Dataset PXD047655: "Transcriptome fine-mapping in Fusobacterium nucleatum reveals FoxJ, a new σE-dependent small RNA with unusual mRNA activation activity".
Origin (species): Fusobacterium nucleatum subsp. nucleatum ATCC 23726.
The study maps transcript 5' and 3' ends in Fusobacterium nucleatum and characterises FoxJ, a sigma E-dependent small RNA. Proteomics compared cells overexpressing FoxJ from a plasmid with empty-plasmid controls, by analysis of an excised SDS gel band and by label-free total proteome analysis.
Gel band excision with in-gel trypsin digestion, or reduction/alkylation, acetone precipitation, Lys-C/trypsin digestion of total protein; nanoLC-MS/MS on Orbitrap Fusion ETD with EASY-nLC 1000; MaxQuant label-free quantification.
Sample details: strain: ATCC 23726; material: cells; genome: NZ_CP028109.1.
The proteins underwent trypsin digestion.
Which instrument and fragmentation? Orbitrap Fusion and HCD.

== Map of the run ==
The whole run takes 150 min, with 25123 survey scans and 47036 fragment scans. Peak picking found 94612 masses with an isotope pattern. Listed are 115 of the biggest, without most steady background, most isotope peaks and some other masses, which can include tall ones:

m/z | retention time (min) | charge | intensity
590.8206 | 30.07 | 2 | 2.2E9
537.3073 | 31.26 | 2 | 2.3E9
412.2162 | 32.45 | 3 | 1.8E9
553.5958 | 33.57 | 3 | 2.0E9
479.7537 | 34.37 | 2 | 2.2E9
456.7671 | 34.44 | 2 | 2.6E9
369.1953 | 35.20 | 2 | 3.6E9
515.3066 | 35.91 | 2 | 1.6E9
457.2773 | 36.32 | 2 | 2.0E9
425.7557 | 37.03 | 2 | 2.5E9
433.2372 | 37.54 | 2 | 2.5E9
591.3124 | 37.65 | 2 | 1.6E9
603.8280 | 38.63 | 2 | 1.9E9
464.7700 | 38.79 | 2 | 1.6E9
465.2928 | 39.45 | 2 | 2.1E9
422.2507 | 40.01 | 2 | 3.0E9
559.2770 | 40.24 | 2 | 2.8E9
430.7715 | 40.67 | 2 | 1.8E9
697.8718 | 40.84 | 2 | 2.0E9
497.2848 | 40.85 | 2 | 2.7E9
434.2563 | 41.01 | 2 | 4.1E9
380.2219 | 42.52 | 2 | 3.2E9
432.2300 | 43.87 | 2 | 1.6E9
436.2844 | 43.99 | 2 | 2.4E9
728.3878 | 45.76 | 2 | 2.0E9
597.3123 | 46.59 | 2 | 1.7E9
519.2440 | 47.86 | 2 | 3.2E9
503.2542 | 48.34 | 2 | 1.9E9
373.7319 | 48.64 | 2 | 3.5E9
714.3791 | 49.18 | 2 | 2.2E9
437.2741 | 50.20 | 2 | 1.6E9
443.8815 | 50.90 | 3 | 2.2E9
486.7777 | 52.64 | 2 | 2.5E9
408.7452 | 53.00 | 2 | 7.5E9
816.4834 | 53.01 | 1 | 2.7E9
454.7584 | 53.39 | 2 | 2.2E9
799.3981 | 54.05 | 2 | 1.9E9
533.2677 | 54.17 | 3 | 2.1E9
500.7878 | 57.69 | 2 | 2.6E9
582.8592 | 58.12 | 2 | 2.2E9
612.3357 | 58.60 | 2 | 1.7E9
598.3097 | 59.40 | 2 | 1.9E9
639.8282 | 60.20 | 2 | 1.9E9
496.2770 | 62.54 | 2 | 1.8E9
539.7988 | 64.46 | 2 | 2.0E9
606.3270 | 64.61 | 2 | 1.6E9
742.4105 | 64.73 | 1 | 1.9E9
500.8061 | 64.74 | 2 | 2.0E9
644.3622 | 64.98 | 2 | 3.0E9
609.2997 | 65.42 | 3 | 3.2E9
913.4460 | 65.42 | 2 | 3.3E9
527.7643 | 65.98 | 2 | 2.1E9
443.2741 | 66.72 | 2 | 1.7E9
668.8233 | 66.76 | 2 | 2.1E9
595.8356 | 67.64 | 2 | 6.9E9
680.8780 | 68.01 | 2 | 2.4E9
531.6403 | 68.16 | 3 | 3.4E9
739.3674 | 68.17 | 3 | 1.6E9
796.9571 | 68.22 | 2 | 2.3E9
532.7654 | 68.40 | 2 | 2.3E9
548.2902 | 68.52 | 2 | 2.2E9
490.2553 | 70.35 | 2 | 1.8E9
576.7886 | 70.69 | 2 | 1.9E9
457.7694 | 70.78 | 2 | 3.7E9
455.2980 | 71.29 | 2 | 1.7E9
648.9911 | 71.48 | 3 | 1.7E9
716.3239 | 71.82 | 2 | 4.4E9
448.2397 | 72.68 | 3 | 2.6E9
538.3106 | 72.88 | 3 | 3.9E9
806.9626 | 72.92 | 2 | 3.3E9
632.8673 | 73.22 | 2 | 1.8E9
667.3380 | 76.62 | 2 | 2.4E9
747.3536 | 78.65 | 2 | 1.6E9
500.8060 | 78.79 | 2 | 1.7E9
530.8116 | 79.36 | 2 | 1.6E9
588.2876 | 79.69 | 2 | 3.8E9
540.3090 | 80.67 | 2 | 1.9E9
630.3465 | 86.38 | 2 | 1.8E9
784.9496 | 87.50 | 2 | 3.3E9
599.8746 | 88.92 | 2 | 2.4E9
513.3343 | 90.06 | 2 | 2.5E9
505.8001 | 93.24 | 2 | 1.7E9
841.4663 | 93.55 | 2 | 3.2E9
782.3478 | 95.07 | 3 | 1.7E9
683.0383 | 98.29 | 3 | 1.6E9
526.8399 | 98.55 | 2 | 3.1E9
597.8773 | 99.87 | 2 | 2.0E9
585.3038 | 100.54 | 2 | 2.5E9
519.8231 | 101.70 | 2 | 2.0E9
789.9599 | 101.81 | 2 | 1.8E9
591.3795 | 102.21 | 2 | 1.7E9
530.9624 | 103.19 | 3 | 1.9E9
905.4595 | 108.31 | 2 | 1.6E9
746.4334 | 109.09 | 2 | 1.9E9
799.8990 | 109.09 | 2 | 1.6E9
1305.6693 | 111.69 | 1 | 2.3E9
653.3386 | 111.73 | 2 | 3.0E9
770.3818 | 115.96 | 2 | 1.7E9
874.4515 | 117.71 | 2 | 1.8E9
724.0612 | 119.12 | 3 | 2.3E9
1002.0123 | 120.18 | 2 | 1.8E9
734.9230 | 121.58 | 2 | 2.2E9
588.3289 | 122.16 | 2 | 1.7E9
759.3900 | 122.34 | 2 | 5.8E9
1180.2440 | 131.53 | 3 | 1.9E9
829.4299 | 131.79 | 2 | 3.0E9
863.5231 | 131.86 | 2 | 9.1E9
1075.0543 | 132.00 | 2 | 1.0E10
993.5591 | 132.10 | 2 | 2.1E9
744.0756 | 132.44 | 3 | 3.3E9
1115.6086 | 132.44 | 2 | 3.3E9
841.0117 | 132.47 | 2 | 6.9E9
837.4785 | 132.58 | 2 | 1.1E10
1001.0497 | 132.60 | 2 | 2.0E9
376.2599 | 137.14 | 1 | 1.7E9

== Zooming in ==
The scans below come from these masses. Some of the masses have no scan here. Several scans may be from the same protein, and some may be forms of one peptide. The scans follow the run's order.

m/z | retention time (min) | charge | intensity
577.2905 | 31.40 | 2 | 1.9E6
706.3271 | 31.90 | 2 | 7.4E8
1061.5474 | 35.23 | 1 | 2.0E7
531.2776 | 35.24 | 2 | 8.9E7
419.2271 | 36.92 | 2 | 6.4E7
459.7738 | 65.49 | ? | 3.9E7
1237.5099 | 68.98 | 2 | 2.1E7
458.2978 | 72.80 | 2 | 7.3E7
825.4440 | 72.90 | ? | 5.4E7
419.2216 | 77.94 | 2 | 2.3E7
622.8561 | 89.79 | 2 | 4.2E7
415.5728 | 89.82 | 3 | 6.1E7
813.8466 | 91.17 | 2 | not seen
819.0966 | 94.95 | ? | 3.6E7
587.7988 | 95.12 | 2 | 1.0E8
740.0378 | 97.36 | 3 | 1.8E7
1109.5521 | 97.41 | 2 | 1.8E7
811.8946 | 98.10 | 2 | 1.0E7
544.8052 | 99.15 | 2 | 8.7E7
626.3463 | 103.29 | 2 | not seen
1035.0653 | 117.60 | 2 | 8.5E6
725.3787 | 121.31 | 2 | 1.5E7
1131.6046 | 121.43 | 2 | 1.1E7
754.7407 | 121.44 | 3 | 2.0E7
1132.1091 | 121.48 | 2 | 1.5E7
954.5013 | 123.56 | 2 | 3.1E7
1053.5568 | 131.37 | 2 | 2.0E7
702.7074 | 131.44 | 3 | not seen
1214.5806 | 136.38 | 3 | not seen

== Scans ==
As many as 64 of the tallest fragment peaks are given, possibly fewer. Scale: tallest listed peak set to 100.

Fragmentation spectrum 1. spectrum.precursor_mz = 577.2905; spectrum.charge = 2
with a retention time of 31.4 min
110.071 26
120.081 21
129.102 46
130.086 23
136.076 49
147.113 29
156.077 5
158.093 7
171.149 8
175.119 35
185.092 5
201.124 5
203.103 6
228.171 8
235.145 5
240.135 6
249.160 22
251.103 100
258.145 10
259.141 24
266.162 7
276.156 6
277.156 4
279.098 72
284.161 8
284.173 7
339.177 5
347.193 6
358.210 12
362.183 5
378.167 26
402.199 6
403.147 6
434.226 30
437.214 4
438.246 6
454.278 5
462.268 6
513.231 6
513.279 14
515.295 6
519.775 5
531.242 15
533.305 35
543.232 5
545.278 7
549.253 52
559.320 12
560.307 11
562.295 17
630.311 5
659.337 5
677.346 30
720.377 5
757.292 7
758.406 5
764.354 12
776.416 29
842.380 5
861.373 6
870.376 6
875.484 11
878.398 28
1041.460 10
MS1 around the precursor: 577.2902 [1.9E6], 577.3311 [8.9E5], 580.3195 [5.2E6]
Ranking:
1. DYVVKN[+0.9840]SAEK	0.99
From: Hydrolase, alpha/beta domain protein (HMPREF0397_0645, D5RBR0)
Annotation: 147.113 (y1), 276.156 (y2), 347.193 (y3), 434.226 (y4), 549.253 (y5), 677.346 (y6), 339.177 (y6(2+)), 776.416 (y7), 875.484 (y8), 438.246 (y8(2+)), 519.775 (y9(2+)), 279.098 (b2), 378.167 (b3), 129.102 (y1-18), 130.086 (y1-17), 258.145 (y2-18), 531.242 (y5-18), 659.337 (y6-18), 758.406 (y7-18), 251.103 (a2), 228.171 (internal-VK), 402.199 (internal-KN[+0.9840]SA), 403.147 (internal-N[+0.9840]SAE), 136.076 (imm Y)

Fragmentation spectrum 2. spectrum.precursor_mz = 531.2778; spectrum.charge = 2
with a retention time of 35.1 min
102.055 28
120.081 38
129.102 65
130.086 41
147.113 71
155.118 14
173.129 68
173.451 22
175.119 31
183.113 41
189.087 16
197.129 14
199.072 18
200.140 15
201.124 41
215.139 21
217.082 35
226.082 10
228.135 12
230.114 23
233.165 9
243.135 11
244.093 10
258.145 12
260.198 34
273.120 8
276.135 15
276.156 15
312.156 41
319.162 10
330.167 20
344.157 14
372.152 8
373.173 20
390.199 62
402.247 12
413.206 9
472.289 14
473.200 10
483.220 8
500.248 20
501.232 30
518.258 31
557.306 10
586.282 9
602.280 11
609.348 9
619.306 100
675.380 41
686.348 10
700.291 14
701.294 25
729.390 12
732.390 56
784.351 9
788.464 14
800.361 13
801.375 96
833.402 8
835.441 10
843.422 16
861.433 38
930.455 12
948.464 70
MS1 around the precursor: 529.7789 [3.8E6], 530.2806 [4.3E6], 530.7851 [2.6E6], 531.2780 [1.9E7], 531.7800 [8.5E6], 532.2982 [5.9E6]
Ranking:
1. LSELTQNEK	0.99
From: Hydrolase, alpha/beta domain protein (HMPREF0397_0645, D5RBR0)
Annotation: 147.113 (y1), 276.156 (y2), 390.199 (y3), 518.258 (y4), 619.306 (y5), 732.390 (y6), 861.433 (y7), 948.464 (y8), 201.124 (b2), 330.167 (b3), 129.102 (y1-18), 130.086 (y1-17), 258.145 (y2-18), 373.173 (y3-17), 500.248 (y4-18), 501.232 (y4-17), 602.280 (y5-17), 843.422 (y7-18), 930.455 (y8-18), 183.113 (b2-18), 312.156 (b3-18), 173.129 (a2), 189.087 (internal-SE-28), 197.129 (internal-LT-18), 199.072 (internal-SE-18), 215.139 (internal-LT), 217.082 (internal-SE), 226.082 (internal-NE-18), 230.114 (internal-TQ), 243.135 (internal-EL), 244.093 (internal-NE), 344.157 (internal-TQN), 372.152 (internal-QNE), 473.200 (internal-TQNE), 102.055 (imm E)

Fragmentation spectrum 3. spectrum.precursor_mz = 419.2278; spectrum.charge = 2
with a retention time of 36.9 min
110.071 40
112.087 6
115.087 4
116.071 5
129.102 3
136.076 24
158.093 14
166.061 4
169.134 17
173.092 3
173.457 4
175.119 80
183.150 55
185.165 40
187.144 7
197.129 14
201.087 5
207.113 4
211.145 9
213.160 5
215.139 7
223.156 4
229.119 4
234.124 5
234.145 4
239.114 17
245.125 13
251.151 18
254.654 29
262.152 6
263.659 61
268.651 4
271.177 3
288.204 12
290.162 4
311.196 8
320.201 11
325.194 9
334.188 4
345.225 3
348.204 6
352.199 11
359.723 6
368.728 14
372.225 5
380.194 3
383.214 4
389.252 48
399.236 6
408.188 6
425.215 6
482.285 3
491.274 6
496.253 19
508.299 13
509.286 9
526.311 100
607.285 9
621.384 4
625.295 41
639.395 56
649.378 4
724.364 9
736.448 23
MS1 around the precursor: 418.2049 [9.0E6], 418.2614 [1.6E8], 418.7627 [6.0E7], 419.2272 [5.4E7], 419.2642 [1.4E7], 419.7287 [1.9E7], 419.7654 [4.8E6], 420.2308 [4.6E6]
Ranking:
1. LVEAYSR	0.99
From: Methyltransferase domain protein (HMPREF0397_0624, D5RBN9)
Annotation: 175.119 (y1), 262.152 (y2), 425.215 (y3), 496.253 (y4), 625.295 (y5), 724.364 (y6), 213.160 (b2), 158.093 (y1-17), 245.125 (y2-17), 408.188 (y3-17), 607.285 (y5-18), 185.165 (a2), 112.087 (imm R-17), 136.076 (imm Y)
Probable co-eluting peptide: VPLHTLR (2+, m/z 418.26): 197.129 (b2), 288.204 (y2), 389.252 (y3), 526.311 (y4), 639.395 (y5), 736.448 (y6)

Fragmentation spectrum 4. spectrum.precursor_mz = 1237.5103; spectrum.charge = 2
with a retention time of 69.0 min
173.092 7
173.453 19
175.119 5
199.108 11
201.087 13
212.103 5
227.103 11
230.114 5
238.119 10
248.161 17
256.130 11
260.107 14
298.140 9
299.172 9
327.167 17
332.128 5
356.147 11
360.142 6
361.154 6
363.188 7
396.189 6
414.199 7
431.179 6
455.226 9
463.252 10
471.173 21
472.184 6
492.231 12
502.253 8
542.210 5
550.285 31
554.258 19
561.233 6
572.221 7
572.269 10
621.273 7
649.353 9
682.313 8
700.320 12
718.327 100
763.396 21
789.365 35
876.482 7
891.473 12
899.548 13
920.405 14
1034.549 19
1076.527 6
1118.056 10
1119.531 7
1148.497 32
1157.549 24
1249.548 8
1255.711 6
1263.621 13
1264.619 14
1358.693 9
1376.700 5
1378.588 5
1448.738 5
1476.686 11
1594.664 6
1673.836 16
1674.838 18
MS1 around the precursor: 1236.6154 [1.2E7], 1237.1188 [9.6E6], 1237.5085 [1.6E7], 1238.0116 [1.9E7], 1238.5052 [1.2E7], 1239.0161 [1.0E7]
Ranking:
1. AEMQTSTMSEETPMMAPEEDTK	0.99
From: Lipoprotein (HMPREF0397_0517, D5RBD2)
Annotation: 248.161 (y2), 363.188 (y3), 492.231 (y4), 621.273 (y5), 718.327 (y6), 789.365 (y7), 920.405 (y8), 1148.497 (y10), 1249.548 (y11), 1378.588 (y12), 1594.664 (y14), 201.087 (b2), 332.128 (b3), 561.233 (b5), 700.320 (y6-18), 173.092 (a2), 298.140 (internal-APE), 356.147 (internal-PEE), 360.142 (internal-EET), 361.154 (internal-MQT), 431.179 (internal-PMMA), 471.173 (internal-PEED), 572.221 (internal-PEEDT)

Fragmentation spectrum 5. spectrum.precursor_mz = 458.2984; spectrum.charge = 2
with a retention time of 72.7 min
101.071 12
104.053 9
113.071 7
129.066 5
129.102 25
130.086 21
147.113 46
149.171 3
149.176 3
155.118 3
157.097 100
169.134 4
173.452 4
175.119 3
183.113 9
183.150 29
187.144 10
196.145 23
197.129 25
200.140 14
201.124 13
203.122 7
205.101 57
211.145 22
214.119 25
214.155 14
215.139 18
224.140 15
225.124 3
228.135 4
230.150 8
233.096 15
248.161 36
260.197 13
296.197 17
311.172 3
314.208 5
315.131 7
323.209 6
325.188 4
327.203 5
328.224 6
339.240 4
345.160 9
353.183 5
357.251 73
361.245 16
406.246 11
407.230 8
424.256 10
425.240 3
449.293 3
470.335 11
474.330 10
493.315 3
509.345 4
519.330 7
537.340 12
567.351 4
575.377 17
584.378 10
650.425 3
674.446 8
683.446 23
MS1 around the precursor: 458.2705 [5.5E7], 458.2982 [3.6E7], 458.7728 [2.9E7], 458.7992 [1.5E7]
Ranking:
1. QLVTLLTK	0.99
From: Hydrolase, alpha/beta domain protein (HMPREF0397_0645, D5RBR0)
Annotation: 147.113 (y1), 248.161 (y2), 361.245 (y3), 474.330 (y4), 575.377 (y5), 674.446 (y6), 129.102 (y1-18), 130.086 (y1-17), 230.150 (y2-18), 224.140 (b2-18), 225.124 (b2-17), 323.209 (b3-18), 424.256 (b4-18), 425.240 (b4-17), 537.340 (b5-18), 650.425 (b6-18), 101.071 (a1), 214.155 (a2), 449.293 (parent-18(2+)), 296.197 (internal-LVT-18), 314.208 (internal-LVT), 328.224 (internal-TLL)

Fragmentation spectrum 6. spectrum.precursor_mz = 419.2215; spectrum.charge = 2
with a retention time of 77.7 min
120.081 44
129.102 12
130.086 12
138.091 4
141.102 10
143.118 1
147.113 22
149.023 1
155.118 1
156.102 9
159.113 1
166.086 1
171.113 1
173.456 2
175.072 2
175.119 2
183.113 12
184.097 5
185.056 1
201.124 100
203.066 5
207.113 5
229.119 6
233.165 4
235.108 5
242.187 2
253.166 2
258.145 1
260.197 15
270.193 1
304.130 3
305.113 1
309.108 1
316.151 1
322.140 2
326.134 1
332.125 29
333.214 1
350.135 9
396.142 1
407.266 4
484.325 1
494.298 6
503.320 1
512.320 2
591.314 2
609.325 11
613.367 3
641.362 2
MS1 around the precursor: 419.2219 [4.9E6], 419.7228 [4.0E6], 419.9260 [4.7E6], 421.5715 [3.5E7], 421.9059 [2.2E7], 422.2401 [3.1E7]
Ranking:
1. DLDSFIK	0.99
From: Hydrolase, alpha/beta domain protein (HMPREF0397_0645, D5RBR0)
Annotation: 147.113 (y1), 260.197 (y2), 407.266 (y3), 494.298 (y4), 609.325 (y5), 229.119 (b2), 129.102 (y1-18), 130.086 (y1-17), 242.187 (y2-18), 591.314 (y5-18), 326.134 (b3-18), 201.124 (a2), 316.151 (a3), 175.072 (internal-DS-28), 185.056 (internal-DS-18), 203.066 (internal-DS), 207.113 (internal-SF-28), 235.108 (internal-SF), 332.125 (internal-DSF-18), 350.135 (internal-DSF), 120.081 (imm F)

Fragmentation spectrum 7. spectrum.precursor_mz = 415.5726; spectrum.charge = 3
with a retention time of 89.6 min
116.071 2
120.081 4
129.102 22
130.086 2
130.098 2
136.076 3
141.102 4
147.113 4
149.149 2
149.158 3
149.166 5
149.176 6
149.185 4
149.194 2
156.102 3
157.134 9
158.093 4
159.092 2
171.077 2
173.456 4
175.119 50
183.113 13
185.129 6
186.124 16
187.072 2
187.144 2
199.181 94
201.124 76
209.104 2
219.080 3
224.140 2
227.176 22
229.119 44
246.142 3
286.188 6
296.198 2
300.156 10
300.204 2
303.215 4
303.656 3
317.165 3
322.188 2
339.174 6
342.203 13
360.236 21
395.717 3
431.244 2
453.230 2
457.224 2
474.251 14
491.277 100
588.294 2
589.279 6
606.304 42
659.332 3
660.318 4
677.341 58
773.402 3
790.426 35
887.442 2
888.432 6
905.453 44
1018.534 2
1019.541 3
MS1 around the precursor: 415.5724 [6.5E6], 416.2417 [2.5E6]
Ranking:
1. LLIDLADMGKR	0.99
From: Hydrolase, alpha/beta domain protein (HMPREF0397_0645, D5RBR0)
Annotation: 175.119 (y1), 303.215 (y2), 360.236 (y3), 491.277 (y4), 246.142 (y4(2+)), 606.304 (y5), 303.656 (y5(2+)), 677.341 (y6), 339.174 (y6(2+)), 790.426 (y7), 395.717 (y7(2+)), 905.453 (y8), 453.230 (y8(2+)), 1018.534 (y9), 227.176 (b2), 158.093 (y1-17), 286.188 (y2-17), 474.251 (y4-17), 588.294 (y5-18), 589.279 (y5-17), 659.332 (y6-18), 660.318 (y6-17), 773.402 (y7-17), 887.442 (y8-18), 888.432 (y8-17), 199.181 (a2), 157.134 (internal-LA-28), 185.129 (internal-LA), 186.124 (internal-GK), 187.072 (internal-AD), 201.124 (internal-ID-28), 229.119 (internal-ID), 300.156 (internal-DLA), 317.165 (internal-MGK), 342.203 (internal-LID)

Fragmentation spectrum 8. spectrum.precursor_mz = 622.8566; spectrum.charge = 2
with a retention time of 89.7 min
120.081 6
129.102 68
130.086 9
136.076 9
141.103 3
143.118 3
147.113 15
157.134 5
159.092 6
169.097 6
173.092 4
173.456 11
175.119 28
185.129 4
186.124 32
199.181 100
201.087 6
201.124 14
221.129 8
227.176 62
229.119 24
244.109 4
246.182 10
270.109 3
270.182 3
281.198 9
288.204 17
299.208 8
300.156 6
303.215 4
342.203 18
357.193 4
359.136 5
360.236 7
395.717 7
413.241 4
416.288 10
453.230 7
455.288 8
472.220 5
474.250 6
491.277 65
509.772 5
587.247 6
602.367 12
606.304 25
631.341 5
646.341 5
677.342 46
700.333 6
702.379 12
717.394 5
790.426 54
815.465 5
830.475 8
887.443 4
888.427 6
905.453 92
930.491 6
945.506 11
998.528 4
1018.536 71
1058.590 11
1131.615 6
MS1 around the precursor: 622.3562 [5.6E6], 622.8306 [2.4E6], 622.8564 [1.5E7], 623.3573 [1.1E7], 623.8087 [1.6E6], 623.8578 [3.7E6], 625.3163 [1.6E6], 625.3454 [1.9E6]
Same neutral mass as scan 7, in a different charge state and at about the same time. Shared peaks include that scan's y4, y5, y6, y7, y7(2+), y8, y8(2+) and y9.
Ranking:
1. LLIDLADMGKR	0.99
From: Hydrolase, alpha/beta domain protein (HMPREF0397_0645, D5RBR0)
Annotation: 175.119 (y1), 303.215 (y2), 360.236 (y3), 491.277 (y4), 606.304 (y5), 677.342 (y6), 790.426 (y7), 395.717 (y7(2+)), 905.453 (y8), 453.230 (y8(2+)), 1018.536 (y9), 509.772 (y9(2+)), 1131.615 (y10), 227.176 (b2), 455.288 (b4), 474.250 (y4-17), 887.443 (y8-18), 888.427 (y8-17), 199.181 (a2), 157.134 (internal-LA-28), 185.129 (internal-LA), 186.124 (internal-GK), 201.124 (internal-ID-28), 229.119 (internal-ID), 300.156 (internal-DLA), 342.203 (internal-LID), 413.241 (internal-IDLA)

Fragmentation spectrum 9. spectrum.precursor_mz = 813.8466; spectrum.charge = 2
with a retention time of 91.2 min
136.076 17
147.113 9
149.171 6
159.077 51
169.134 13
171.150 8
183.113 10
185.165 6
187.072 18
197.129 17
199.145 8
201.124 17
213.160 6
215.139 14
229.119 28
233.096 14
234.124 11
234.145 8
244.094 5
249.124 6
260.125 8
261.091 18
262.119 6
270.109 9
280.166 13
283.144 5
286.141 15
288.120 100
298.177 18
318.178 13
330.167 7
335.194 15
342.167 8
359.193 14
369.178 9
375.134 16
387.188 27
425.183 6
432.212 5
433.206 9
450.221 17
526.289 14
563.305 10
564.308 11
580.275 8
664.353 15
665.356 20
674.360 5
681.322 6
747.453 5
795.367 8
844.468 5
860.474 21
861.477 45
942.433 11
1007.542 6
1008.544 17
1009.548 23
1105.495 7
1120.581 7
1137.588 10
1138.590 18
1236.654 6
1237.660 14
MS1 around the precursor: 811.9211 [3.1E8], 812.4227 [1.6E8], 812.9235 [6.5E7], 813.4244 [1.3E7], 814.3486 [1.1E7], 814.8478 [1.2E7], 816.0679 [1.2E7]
Ranking:
1. MENFYFNTFDGNK	0.90
From: Hydrolase, alpha/beta domain protein (HMPREF0397_0645, D5RBR0)
Annotation: 147.113 (y1), 318.178 (y3), 433.206 (y4), 580.275 (y5), 681.322 (y6), 795.367 (y7), 942.433 (y8), 1105.495 (y9), 261.091 (b2), 375.134 (b3), 233.096 (a2), 136.076 (imm Y)

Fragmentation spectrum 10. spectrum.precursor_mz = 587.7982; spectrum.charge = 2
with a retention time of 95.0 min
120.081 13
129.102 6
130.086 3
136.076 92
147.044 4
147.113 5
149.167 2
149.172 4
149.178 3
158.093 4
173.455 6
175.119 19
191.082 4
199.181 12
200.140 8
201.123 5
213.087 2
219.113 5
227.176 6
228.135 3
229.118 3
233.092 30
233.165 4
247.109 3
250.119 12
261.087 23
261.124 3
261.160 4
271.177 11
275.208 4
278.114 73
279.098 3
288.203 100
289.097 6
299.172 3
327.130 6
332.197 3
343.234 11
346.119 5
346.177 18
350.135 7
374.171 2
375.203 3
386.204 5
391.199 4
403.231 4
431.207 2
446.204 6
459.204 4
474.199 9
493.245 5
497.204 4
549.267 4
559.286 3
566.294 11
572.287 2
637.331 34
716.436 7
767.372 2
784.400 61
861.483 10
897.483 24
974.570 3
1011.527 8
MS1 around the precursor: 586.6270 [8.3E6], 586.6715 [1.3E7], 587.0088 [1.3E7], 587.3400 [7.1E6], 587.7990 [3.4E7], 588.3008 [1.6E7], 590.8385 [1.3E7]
Ranking:
1. YNIFAYDLR	0.99
From: Hydrolase, alpha/beta domain protein (HMPREF0397_0645, D5RBR0)
Annotation: 175.119 (y1), 288.203 (y2), 403.231 (y3), 566.294 (y4), 637.331 (y5), 784.400 (y6), 897.483 (y7), 1011.527 (y8), 278.114 (b2), 391.199 (b3), 158.093 (y1-17), 271.177 (y2-17), 386.204 (y3-17), 549.267 (y4-17), 767.372 (y6-17), 261.087 (b2-17), 374.171 (b3-17), 250.119 (a2), 200.140 (internal-NI-28), 201.123 (internal-DL-28), 219.113 (internal-FA), 228.135 (internal-NI), 229.118 (internal-DL), 233.165 (internal-IF-28), 261.160 (internal-IF), 279.098 (internal-YD), 332.197 (internal-IFA), 350.135 (internal-AYD), 375.203 (internal-NIF), 497.204 (internal-FAYD), 120.081 (imm F), 136.076 (imm Y)

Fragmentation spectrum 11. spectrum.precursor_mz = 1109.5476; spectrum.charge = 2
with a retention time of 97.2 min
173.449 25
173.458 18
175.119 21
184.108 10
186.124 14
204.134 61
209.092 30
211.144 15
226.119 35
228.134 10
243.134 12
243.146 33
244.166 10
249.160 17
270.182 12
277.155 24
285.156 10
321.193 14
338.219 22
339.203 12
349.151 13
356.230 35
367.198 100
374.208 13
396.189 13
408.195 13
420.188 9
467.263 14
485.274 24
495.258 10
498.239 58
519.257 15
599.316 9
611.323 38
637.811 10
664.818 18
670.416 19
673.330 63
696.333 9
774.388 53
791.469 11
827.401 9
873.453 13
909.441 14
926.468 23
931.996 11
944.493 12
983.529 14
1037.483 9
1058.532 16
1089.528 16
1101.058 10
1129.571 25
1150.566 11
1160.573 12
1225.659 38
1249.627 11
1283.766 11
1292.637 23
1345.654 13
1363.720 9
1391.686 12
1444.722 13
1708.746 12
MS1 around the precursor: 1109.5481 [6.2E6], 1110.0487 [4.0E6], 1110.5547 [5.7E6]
Ranking:
1. NKLENNNVYANAVYLMYGK	0.99
From: Methyltransferase domain protein (HMPREF0397_0624, D5RBN9)
Annotation: 204.134 (y2), 367.198 (y3), 498.239 (y4), 611.323 (y5), 774.388 (y6), 873.453 (y7), 944.493 (y8), 1058.532 (y9), 1129.571 (y10), 1292.637 (y11), 243.146 (b2), 356.230 (b3), 485.274 (b4), 599.316 (b5), 827.401 (b7), 926.468 (b8), 1089.528 (b9), 1160.573 (b10), 637.811 (b11(2+)), 1345.654 (b12), 673.330 (b12(2+)), 1444.722 (b13), 186.124 (y2-18), 226.119 (b2-17), 338.219 (b3-18), 339.203 (b3-17), 467.263 (b4-18), 696.333 (b6-17), 909.441 (b8-17), 664.818 (b12-17(2+)), 243.134 (internal-LE), 249.160 (internal-YL-28), 277.155 (internal-YL), 285.156 (internal-NAV), 349.151 (internal-YAN), 408.195 (internal-YLM), 420.188 (internal-YANA)

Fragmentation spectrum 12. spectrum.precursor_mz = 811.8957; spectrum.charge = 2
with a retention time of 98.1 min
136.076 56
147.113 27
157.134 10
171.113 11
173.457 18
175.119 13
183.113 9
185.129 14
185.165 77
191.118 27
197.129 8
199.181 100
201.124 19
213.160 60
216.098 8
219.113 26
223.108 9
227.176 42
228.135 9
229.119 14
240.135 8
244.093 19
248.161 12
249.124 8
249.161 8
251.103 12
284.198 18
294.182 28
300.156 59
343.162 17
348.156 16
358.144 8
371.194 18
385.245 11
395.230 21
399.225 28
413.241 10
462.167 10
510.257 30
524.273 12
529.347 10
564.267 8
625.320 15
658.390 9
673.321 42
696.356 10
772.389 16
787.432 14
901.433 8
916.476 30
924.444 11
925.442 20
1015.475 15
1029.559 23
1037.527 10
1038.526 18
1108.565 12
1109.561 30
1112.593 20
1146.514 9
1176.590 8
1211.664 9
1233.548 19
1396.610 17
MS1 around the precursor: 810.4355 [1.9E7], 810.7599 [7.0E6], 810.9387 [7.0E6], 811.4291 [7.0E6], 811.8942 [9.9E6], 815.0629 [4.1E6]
Ranking:
1. IIYSMNEVYSEFK	0.99
From: Protease IV (FN0873, Q8R672)
Annotation: 147.113 (y1), 294.182 (y2), 510.257 (y4), 673.321 (y5), 772.389 (y6), 901.433 (y7), 1015.475 (y8), 1146.514 (y9), 1233.548 (y10), 1396.610 (y11), 227.176 (b2), 199.181 (a2), 343.162 (internal-NEV), 462.167 (internal-SMNE), 136.076 (imm Y)
Probable co-eluting peptide: VLADIALNNATEFTK (2+, m/z 810.43): 213.160 (b2), 248.161 (y2), 284.198 (b3), 395.230 (y3), 399.225 (b4), 524.273 (y4), 625.320 (y5), 696.356 (y6), 924.444 (y8), 1037.527 (y9), 1108.565 (y10)

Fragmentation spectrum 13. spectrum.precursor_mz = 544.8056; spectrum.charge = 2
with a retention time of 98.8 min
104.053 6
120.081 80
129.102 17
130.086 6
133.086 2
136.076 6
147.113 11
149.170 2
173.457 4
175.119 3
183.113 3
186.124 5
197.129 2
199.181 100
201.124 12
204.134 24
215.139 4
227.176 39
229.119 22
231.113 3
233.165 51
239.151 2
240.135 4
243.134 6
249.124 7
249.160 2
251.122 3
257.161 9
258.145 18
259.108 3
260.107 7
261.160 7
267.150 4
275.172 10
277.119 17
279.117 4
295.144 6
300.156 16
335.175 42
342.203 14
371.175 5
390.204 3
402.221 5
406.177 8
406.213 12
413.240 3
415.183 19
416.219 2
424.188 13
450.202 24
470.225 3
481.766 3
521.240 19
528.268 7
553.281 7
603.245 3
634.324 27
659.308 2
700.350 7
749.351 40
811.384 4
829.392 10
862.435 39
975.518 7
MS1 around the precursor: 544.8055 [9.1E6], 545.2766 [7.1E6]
Against scan 7, the neutral mass is about 156.10 Da lighter. Shared peaks include scan 7's b2. Shifted by that mass: that scan's y2 to 147.113 (y1 here), y3 to 204.134 (y2 here), y4 to 335.175 (y3 here), y5 to 450.202 (y4 here), y6 to 521.240 (y5 here).
Ranking:
1. LLIDLADMGK	0.99
From: Hydrolase, alpha/beta domain protein (HMPREF0397_0645, D5RBR0)
Annotation: 147.113 (y1), 204.134 (y2), 335.175 (y3), 450.202 (y4), 521.240 (y5), 634.324 (y6), 749.351 (y7), 862.435 (y8), 975.518 (y9), 227.176 (b2), 129.102 (y1-18), 130.086 (y1-17), 186.124 (y2-18), 199.181 (a2), 201.124 (internal-ID-28), 229.119 (internal-ID), 300.156 (internal-DLA), 342.203 (internal-LID), 413.240 (internal-IDLA), 415.183 (internal-DLAD), 104.053 (imm M)
Probable co-eluting peptide: FIEFFMQK (2+, m/z 545.28): 261.160 (b2), 275.172 (y2), 390.204 (b3), 406.213 (y3), 553.281 (y4), 700.350 (y5), 829.392 (y6)

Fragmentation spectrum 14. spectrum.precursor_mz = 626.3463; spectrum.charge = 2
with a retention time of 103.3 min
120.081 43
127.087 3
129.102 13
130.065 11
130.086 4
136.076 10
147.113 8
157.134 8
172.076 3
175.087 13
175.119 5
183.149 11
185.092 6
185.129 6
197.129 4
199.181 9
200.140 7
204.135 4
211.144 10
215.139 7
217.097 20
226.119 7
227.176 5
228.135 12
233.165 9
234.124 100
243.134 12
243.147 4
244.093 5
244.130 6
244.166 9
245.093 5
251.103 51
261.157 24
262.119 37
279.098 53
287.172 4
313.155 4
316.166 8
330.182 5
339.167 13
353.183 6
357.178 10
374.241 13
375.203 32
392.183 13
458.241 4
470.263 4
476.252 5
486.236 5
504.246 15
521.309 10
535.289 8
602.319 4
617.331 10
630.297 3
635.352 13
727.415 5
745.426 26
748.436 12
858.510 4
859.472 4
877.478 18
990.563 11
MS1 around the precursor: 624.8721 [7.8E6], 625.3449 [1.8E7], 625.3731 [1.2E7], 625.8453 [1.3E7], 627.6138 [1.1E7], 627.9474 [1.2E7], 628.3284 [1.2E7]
Ranking:
1. NFIEINFLNK	0.90
From: Methyltransferase domain protein (HMPREF0397_0624, D5RBN9)
Annotation: 147.113 (y1), 261.157 (y2), 374.241 (y3), 521.309 (y4), 635.352 (y5), 748.436 (y6), 877.478 (y7), 990.563 (y8), 262.119 (b2), 375.203 (b3), 504.246 (b4), 617.331 (b5), 129.102 (y1-18), 130.086 (y1-17), 243.147 (y2-18), 244.130 (y2-17), 859.472 (y7-18), 245.093 (b2-17), 486.236 (b4-18), 234.124 (a2), 476.252 (a4), 200.140 (internal-IN-28), 215.139 (internal-IE-28), 228.135 (internal-IN), 243.134 (internal-IE), 339.167 (internal-EIN-18), 357.178 (internal-EIN), 470.263 (internal-IEIN), 120.081 (imm F)

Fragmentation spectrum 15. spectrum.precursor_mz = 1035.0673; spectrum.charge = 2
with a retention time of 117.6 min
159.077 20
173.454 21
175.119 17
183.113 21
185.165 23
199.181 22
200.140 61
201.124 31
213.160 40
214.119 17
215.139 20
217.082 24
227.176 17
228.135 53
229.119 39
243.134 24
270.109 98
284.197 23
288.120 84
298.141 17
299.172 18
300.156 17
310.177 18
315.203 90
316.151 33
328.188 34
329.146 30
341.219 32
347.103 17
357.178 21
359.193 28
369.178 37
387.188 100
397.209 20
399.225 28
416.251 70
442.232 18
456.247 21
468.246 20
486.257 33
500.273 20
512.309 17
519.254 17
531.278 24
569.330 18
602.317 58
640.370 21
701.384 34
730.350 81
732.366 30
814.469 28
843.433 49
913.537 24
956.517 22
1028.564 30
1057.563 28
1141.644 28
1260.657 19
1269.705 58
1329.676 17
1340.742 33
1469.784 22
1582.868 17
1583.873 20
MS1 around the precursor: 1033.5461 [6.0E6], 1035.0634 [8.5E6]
Ranking:
1. ASEVVLEAGALDVLVADTPAK selected as M+1	0.90
From: Putative glycolate oxidase, subunit GlcD (glcD, D5REL4)
Annotation: 315.203 (y3), 416.251 (y4), 531.278 (y5), 602.317 (y6), 701.384 (y7), 814.469 (y8), 913.537 (y9), 1028.564 (y10), 1141.644 (y11), 1269.705 (y13), 1340.742 (y14), 1469.784 (y15), 1582.868 (y16), 159.077 (b2), 288.120 (b3), 387.188 (b4), 486.257 (b5), 200.140 (y2-18), 201.124 (y2-17), 399.225 (y4-17), 270.109 (b3-18), 369.178 (b4-18), 468.246 (b5-18), 359.193 (a4), 185.165 (internal-VL-28), 213.160 (internal-VL), 215.139 (internal-LE-28), 217.082 (internal-SE), 229.119 (internal-EV), 243.134 (internal-LE), 284.197 (internal-LVA), 298.141 (internal-SEV-18), 300.156 (internal-ALD), 310.177 (internal-EVV-18), 316.151 (internal-SEV), 328.188 (internal-EVV), 329.146 (internal-EAGA), 357.178 (internal-GALD), 1583.873 (y16 isotope)

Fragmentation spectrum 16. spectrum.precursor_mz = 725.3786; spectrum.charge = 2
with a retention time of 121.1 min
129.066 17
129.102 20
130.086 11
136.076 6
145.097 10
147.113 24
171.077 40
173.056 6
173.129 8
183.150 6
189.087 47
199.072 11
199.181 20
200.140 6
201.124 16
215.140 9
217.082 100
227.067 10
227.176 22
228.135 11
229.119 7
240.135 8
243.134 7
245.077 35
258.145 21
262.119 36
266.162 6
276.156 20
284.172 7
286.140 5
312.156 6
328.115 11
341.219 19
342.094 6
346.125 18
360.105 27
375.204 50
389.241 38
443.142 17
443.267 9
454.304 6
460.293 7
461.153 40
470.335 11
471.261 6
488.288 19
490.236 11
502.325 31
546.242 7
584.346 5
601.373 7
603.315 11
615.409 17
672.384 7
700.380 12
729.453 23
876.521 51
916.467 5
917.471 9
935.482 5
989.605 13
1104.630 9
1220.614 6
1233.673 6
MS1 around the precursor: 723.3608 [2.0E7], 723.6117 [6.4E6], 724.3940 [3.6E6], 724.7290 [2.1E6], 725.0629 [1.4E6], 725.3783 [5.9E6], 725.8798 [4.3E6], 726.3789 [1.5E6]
Ranking:
1. TDEDIFNLLLEK	0.50
2. TDEDIFNILLEK	0.50
Leucine and isoleucine cannot be told apart here.
From: Methyltransferase domain protein (HMPREF0397_0624, D5RBN9)
Annotation, assuming the first: 147.113 (y1), 276.156 (y2), 389.241 (y3), 502.325 (y4), 615.409 (y5), 729.453 (y6), 876.521 (y7), 989.605 (y8), 1104.630 (y9), 1233.673 (y10), 217.082 (b2), 346.125 (b3), 461.153 (b4), 129.102 (y1-18), 130.086 (y1-17), 258.145 (y2-18), 199.072 (b2-18), 328.115 (b3-18), 443.142 (b4-18), 189.087 (a2), 199.181 (internal-LL-28), 200.140 (internal-NL-28), 201.124 (internal-DI-28), 215.140 (internal-LE-28), 227.067 (internal-DE-18), 227.176 (internal-LL), 228.135 (internal-NL), 229.119 (internal-DI), 243.134 (internal-LE), 245.077 (internal-DE), 262.119 (internal-FN), 341.219 (internal-NLL), 342.094 (internal-DED-18), 360.105 (internal-DED), 375.204 (internal-IFN), 454.304 (internal-NLLL), 488.288 (internal-IFNL)

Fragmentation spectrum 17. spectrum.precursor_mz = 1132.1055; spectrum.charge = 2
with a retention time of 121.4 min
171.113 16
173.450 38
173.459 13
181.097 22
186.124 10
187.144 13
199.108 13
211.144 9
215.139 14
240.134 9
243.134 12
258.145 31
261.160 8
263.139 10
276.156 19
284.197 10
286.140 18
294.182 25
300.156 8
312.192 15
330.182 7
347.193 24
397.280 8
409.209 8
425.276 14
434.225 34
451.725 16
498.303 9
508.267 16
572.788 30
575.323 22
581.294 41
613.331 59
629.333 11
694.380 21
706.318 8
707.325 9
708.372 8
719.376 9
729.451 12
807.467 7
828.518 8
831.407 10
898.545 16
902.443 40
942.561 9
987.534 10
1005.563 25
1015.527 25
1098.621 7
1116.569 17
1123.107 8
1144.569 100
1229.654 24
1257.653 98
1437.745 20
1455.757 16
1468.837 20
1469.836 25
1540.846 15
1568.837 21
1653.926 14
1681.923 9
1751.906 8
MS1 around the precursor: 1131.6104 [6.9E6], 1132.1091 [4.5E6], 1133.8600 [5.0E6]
Ranking:
1. RLVEDSMAIELPTIIFSAEK selected as M+1	0.99
From: Hydrolase, alpha/beta domain protein (HMPREF0397_0645, D5RBR0)
Annotation: 276.156 (y2), 347.193 (y3), 434.225 (y4), 581.294 (y5), 694.380 (y6), 807.467 (y7), 1005.563 (y9), 498.303 (b4), 613.331 (b5), 831.407 (b7), 902.443 (b8), 1015.527 (b9), 1144.569 (b10), 572.788 (b10(2+)), 1257.653 (b11), 629.333 (b11(2+)), 1455.757 (b13), 1568.837 (b14), 1681.923 (b15), 258.145 (y2-18), 1437.745 (b13-18), 719.376 (b13-18(2+)), 987.534 (a9), 1116.569 (a10), 1229.654 (a11), 1540.846 (a14), 1653.926 (a15), 171.113 (internal-PT-28), 181.097 (internal-PT-18), 187.144 (internal-TI-28), 199.108 (internal-PT), 211.144 (internal-LP), 215.139 (internal-TI), 243.134 (internal-IE), 261.160 (internal-IF), 294.182 (internal-LPT-18), 312.192 (internal-LPT), 425.276 (internal-LPTI)

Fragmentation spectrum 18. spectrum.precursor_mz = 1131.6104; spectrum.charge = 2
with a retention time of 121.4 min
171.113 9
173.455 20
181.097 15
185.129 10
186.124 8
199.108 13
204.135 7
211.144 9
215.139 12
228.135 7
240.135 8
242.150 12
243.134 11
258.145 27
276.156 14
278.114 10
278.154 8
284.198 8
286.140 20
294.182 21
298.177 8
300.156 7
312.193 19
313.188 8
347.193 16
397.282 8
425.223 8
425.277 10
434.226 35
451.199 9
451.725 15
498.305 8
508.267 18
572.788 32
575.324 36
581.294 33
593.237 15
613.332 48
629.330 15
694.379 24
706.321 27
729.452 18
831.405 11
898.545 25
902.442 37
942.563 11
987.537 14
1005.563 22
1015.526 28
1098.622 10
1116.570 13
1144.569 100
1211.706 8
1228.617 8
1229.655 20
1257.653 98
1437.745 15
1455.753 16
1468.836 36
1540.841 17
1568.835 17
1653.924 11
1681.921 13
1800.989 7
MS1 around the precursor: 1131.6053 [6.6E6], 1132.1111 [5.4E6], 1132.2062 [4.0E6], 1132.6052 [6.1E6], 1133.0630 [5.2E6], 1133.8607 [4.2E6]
Ranking:
1. RLVEDSMAIELPTIIFSAEK	0.99
From: Hydrolase, alpha/beta domain protein (HMPREF0397_0645, D5RBR0)
Annotation: 276.156 (y2), 347.193 (y3), 434.226 (y4), 581.294 (y5), 694.379 (y6), 1005.563 (y9), 498.305 (b4), 613.332 (b5), 831.405 (b7), 902.442 (b8), 1015.526 (b9), 1144.569 (b10), 572.788 (b10(2+)), 1257.653 (b11), 629.330 (b11(2+)), 1455.753 (b13), 1568.835 (b14), 1681.921 (b15), 258.145 (y2-18), 1437.745 (b13-18), 987.537 (a9), 1116.570 (a10), 1229.655 (a11), 1540.841 (a14), 1653.924 (a15), 171.113 (internal-PT-28), 181.097 (internal-PT-18), 185.129 (internal-AI), 199.108 (internal-PT), 211.144 (internal-LP), 215.139 (internal-TI), 243.134 (internal-IE), 294.182 (internal-LPT-18), 312.193 (internal-LPT), 425.277 (internal-LPTI)

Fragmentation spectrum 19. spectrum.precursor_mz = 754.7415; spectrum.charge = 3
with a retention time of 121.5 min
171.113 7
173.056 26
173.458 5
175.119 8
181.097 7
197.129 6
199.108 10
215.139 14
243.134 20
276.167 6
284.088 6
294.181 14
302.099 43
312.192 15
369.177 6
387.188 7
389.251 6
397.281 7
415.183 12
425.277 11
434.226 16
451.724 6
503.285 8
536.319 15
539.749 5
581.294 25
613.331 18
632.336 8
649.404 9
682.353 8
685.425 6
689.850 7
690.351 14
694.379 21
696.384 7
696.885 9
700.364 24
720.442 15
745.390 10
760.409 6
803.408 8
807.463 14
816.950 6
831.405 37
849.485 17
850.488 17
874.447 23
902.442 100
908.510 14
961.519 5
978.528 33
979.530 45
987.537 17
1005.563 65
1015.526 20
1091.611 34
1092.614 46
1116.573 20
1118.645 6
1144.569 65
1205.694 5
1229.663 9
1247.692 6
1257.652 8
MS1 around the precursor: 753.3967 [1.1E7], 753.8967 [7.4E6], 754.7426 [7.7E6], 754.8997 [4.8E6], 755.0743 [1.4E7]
The same neutral mass as scan 18, at another charge and at about the same time. The peaks in common include that scan's b8, b9, b10, b11, y4, y5, y6 and y9.
Ranking:
1. RLVEDSMAIELPTIIFSAEK	0.99
From: Hydrolase, alpha/beta domain protein (HMPREF0397_0645, D5RBR0)
Annotation: 434.226 (y4), 581.294 (y5), 694.379 (y6), 807.463 (y7), 908.510 (y8), 1005.563 (y9), 503.285 (y9(2+)), 1118.645 (y10), 1247.692 (y11), 613.331 (b5), 700.364 (b6), 831.405 (b7), 902.442 (b8), 451.724 (b8(2+)), 1015.526 (b9), 1144.569 (b10), 1257.652 (b11), 874.447 (y16-17(2+)), 682.353 (b6-18), 803.408 (a7), 987.537 (a9), 1116.573 (a10), 1229.663 (a11), 171.113 (internal-PT-28), 181.097 (internal-PT-18), 197.129 (internal-TI-18), 199.108 (internal-PT), 215.139 (internal-TI), 243.134 (internal-IE), 294.181 (internal-LPT-18), 312.192 (internal-LPT), 425.277 (internal-LPTI)
Probable co-eluting peptide: GDEIIEEALFLTR (2+, m/z 753.40): 173.056 (b2), 175.119 (y1), 276.167 (y2), 302.099 (b3), 389.251 (y3), 415.183 (b4), 536.319 (y4), 649.404 (y5), 720.442 (y6), 849.485 (y7), 978.528 (y8), 1091.611 (y9)

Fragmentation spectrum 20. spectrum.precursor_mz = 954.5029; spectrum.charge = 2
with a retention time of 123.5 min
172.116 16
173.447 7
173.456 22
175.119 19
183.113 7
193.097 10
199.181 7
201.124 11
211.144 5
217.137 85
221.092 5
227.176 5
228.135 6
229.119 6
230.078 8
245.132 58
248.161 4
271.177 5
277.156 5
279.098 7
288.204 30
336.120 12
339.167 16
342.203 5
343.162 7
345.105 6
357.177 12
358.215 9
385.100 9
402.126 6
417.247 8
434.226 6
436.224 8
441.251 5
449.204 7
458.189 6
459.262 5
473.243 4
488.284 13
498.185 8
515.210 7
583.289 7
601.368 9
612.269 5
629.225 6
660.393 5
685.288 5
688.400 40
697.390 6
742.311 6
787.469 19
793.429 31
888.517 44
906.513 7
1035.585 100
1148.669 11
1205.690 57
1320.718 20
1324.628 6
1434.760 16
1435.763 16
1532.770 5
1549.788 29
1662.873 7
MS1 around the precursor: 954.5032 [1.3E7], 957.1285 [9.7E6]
Ranking:
1. MLIDNDGIFTVSLAELR selected as M+1	0.90
From: Hydrolase, alpha/beta domain protein (HMPREF0397_0645, D5RBR0)
Annotation: 175.119 (y1), 288.204 (y2), 417.247 (y3), 488.284 (y4), 601.368 (y5), 688.400 (y6), 787.469 (y7), 888.517 (y8), 1035.585 (y9), 1148.669 (y10), 1205.690 (y11), 1320.718 (y12), 1434.760 (y13), 1549.788 (y14), 1662.873 (y15), 245.132 (b2), 358.215 (b3), 473.243 (b4), 271.177 (y2-17), 1532.770 (y14-17), 685.288 (b6-17), 742.311 (b7-17), 217.137 (a2), 183.113 (internal-TV-18), 199.181 (internal-LI-28), 201.124 (internal-TV), 227.176 (internal-LI), 230.078 (internal-DN), 342.203 (internal-LID), 343.162 (internal-IDN), 345.105 (internal-DND), 402.126 (internal-DNDG), 458.189 (internal-IDND), 1435.763 (y13 isotope)
Probable co-eluting peptide: EVQLIDDFSAELLGETK (2+, m/z 953.99): 229.119 (b2), 248.161 (y2), 357.177 (b3), 434.226 (y4), 660.393 (y6), 1324.628 (y12)

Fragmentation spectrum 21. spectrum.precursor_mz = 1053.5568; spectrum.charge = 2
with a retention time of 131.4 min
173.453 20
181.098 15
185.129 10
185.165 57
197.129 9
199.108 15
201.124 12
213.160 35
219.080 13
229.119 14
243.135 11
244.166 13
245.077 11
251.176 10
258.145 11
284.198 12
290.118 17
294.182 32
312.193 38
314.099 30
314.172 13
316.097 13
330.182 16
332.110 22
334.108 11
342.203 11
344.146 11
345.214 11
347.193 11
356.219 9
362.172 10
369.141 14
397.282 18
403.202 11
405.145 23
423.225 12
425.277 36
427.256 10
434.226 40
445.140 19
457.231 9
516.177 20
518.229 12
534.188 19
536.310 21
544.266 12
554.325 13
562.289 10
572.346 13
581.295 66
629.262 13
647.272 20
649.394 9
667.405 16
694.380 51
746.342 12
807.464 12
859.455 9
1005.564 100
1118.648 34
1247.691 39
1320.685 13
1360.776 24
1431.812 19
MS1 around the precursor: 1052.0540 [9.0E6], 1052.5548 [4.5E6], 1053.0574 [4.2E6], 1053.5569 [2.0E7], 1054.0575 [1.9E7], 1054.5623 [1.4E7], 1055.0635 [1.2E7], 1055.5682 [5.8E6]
Compared with scan 19, this peptide measures about 156.10 Da lighter. The peaks in common include that scan's y4, y5, y6, y7, y9, y10 and y11. Moved by the same mass: scan 19's b5 to 457.231 (b4 here), b6 to 544.266 (b5 here), b8 to 746.342 (b7 here).
Ranking:
1. LVEDSMAIELPTIIFSAEK	0.99
From: Hydrolase, alpha/beta domain protein (HMPREF0397_0645, D5RBR0)
Annotation: 347.193 (y3), 434.226 (y4), 581.295 (y5), 694.380 (y6), 807.464 (y7), 1005.564 (y9), 1118.648 (y10), 1247.691 (y11), 1360.776 (y12), 1431.812 (y13), 213.160 (b2), 342.203 (b3), 457.231 (b4), 544.266 (b5), 746.342 (b7), 258.145 (y2-18), 185.165 (a2), 181.098 (internal-PT-18), 185.129 (internal-AI), 199.108 (internal-PT), 201.124 (internal-VE-28), 219.080 (internal-SM), 229.119 (internal-VE), 243.135 (internal-IE), 245.077 (internal-ED), 290.118 (internal-SMA), 294.182 (internal-LPT-18), 312.193 (internal-LPT), 314.099 (internal-EDS-18), 314.172 (internal-AIE), 316.097 (internal-DSM-18), 332.110 (internal-EDS), 334.108 (internal-DSM), 344.146 (internal-VED), 356.219 (internal-IEL), 403.202 (internal-SMAI), 405.145 (internal-DSMA), 425.277 (internal-LPTI), 427.256 (internal-AIEL), 572.346 (internal-PTIIF)

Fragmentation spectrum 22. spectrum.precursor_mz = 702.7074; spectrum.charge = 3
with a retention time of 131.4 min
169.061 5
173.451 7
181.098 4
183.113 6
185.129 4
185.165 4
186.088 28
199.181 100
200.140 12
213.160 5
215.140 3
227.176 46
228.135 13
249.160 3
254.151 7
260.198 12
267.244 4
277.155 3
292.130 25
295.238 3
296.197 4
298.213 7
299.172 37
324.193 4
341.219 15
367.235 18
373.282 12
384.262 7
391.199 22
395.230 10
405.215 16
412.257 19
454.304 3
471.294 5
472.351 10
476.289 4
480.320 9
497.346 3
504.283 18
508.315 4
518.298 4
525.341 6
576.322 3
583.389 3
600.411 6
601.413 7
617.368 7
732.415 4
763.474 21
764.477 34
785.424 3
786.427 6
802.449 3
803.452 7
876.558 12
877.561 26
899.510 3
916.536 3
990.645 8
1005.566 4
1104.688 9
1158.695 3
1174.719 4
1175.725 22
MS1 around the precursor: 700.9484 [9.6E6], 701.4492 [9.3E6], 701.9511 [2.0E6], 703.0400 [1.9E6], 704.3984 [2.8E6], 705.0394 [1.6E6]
Ranking:
1. LVEDSMAIELPTIIFSAEK	0.60
From: Hydrolase, alpha/beta domain protein (HMPREF0397_0645, D5RBR0), if the peptide is right
Annotation: 1005.566 (y9), 213.160 (b2), 395.230 (y7-18(2+)), 324.193 (b3-18), 185.165 (a2)

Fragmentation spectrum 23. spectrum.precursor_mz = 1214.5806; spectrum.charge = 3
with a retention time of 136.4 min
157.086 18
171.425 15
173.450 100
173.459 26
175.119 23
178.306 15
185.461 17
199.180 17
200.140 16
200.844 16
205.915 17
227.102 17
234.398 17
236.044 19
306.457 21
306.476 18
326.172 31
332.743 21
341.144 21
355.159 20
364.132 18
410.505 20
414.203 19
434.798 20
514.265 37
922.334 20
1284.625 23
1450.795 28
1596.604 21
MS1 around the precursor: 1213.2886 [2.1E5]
Ranking: unknown

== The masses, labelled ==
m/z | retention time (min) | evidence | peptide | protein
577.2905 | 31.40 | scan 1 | DYVVKN[+0.9840]SAEK | Hydrolase, alpha/beta domain protein (D5RBR0)
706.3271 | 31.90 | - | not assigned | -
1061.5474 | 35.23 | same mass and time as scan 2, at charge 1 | LSELTQNEK | Hydrolase, alpha/beta domain protein (D5RBR0)
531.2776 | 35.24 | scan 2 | LSELTQNEK | Hydrolase, alpha/beta domain protein (D5RBR0)
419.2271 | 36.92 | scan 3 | LVEAYSR | Methyltransferase domain protein (D5RBN9)
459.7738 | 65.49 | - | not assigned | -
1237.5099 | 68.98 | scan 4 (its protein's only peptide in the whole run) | AEMQTSTMSEETPMMAPEEDTK | Lipoprotein (D5RBD2) (rests on one peptide)
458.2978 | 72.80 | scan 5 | QLVTLLTK | Hydrolase, alpha/beta domain protein (D5RBR0)
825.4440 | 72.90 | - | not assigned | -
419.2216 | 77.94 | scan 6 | DLDSFIK | Hydrolase, alpha/beta domain protein (D5RBR0)
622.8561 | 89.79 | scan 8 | LLIDLADMGKR | Hydrolase, alpha/beta domain protein (D5RBR0)
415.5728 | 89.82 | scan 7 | LLIDLADMGKR | Hydrolase, alpha/beta domain protein (D5RBR0)
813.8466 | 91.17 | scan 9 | MENFYFNTFDGNK | Hydrolase, alpha/beta domain protein (D5RBR0)
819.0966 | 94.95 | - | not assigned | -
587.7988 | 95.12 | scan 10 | YNIFAYDLR | Hydrolase, alpha/beta domain protein (D5RBR0)
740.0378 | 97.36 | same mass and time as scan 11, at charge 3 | NKLENNNVYANAVYLMYGK | Methyltransferase domain protein (D5RBN9)
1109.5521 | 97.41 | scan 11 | NKLENNNVYANAVYLMYGK | Methyltransferase domain protein (D5RBN9)
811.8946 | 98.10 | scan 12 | IIYSMNEVYSEFK | Protease IV (Q8R672)
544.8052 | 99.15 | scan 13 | LLIDLADMGK | Hydrolase, alpha/beta domain protein (D5RBR0)
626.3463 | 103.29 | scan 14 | NFIEINFLNK | Methyltransferase domain protein (D5RBN9)
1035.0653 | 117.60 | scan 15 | ASEVVLEAGALDVLVADTPAK selected as M+1 | glcD
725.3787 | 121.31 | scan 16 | TDEDIFNLLLEK (I or L uncertain) | Methyltransferase domain protein (D5RBN9)
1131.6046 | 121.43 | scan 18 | RLVEDSMAIELPTIIFSAEK | Hydrolase, alpha/beta domain protein (D5RBR0)
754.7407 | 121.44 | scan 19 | RLVEDSMAIELPTIIFSAEK | Hydrolase, alpha/beta domain protein (D5RBR0)
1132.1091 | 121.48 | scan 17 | RLVEDSMAIELPTIIFSAEK selected as M+1 | Hydrolase, alpha/beta domain protein (D5RBR0)
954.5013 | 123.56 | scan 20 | MLIDNDGIFTVSLAELR selected as M+1 | Hydrolase, alpha/beta domain protein (D5RBR0)
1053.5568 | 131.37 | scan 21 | LVEDSMAIELPTIIFSAEK | Hydrolase, alpha/beta domain protein (D5RBR0)
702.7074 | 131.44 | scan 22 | LVEDSMAIELPTIIFSAEK (uncertain) | Hydrolase, alpha/beta domain protein (D5RBR0), if the peptide is right
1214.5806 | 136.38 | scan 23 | not assigned | -

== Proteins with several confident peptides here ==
- Scans 1, 2, 5, 6, 7, 8, 9, 10, 13, 17, 18, 19, 20 and 21: 11 peptides of Hydrolase, alpha/beta domain protein (HMPREF0397_0645, D5RBR0). These scans cover residues 1-13, 41-49, 53-61, 80-86, 143-150, 190-229 and 550-566 of its 566 residues. Scan 22 may belong here too.
- Scans 3, 11, 14 and 16: 4 peptides of Methyltransferase domain protein (HMPREF0397_0624, D5RBN9). These scans cover residues 382-407, 468-479 and 508-517 of its 517 residues.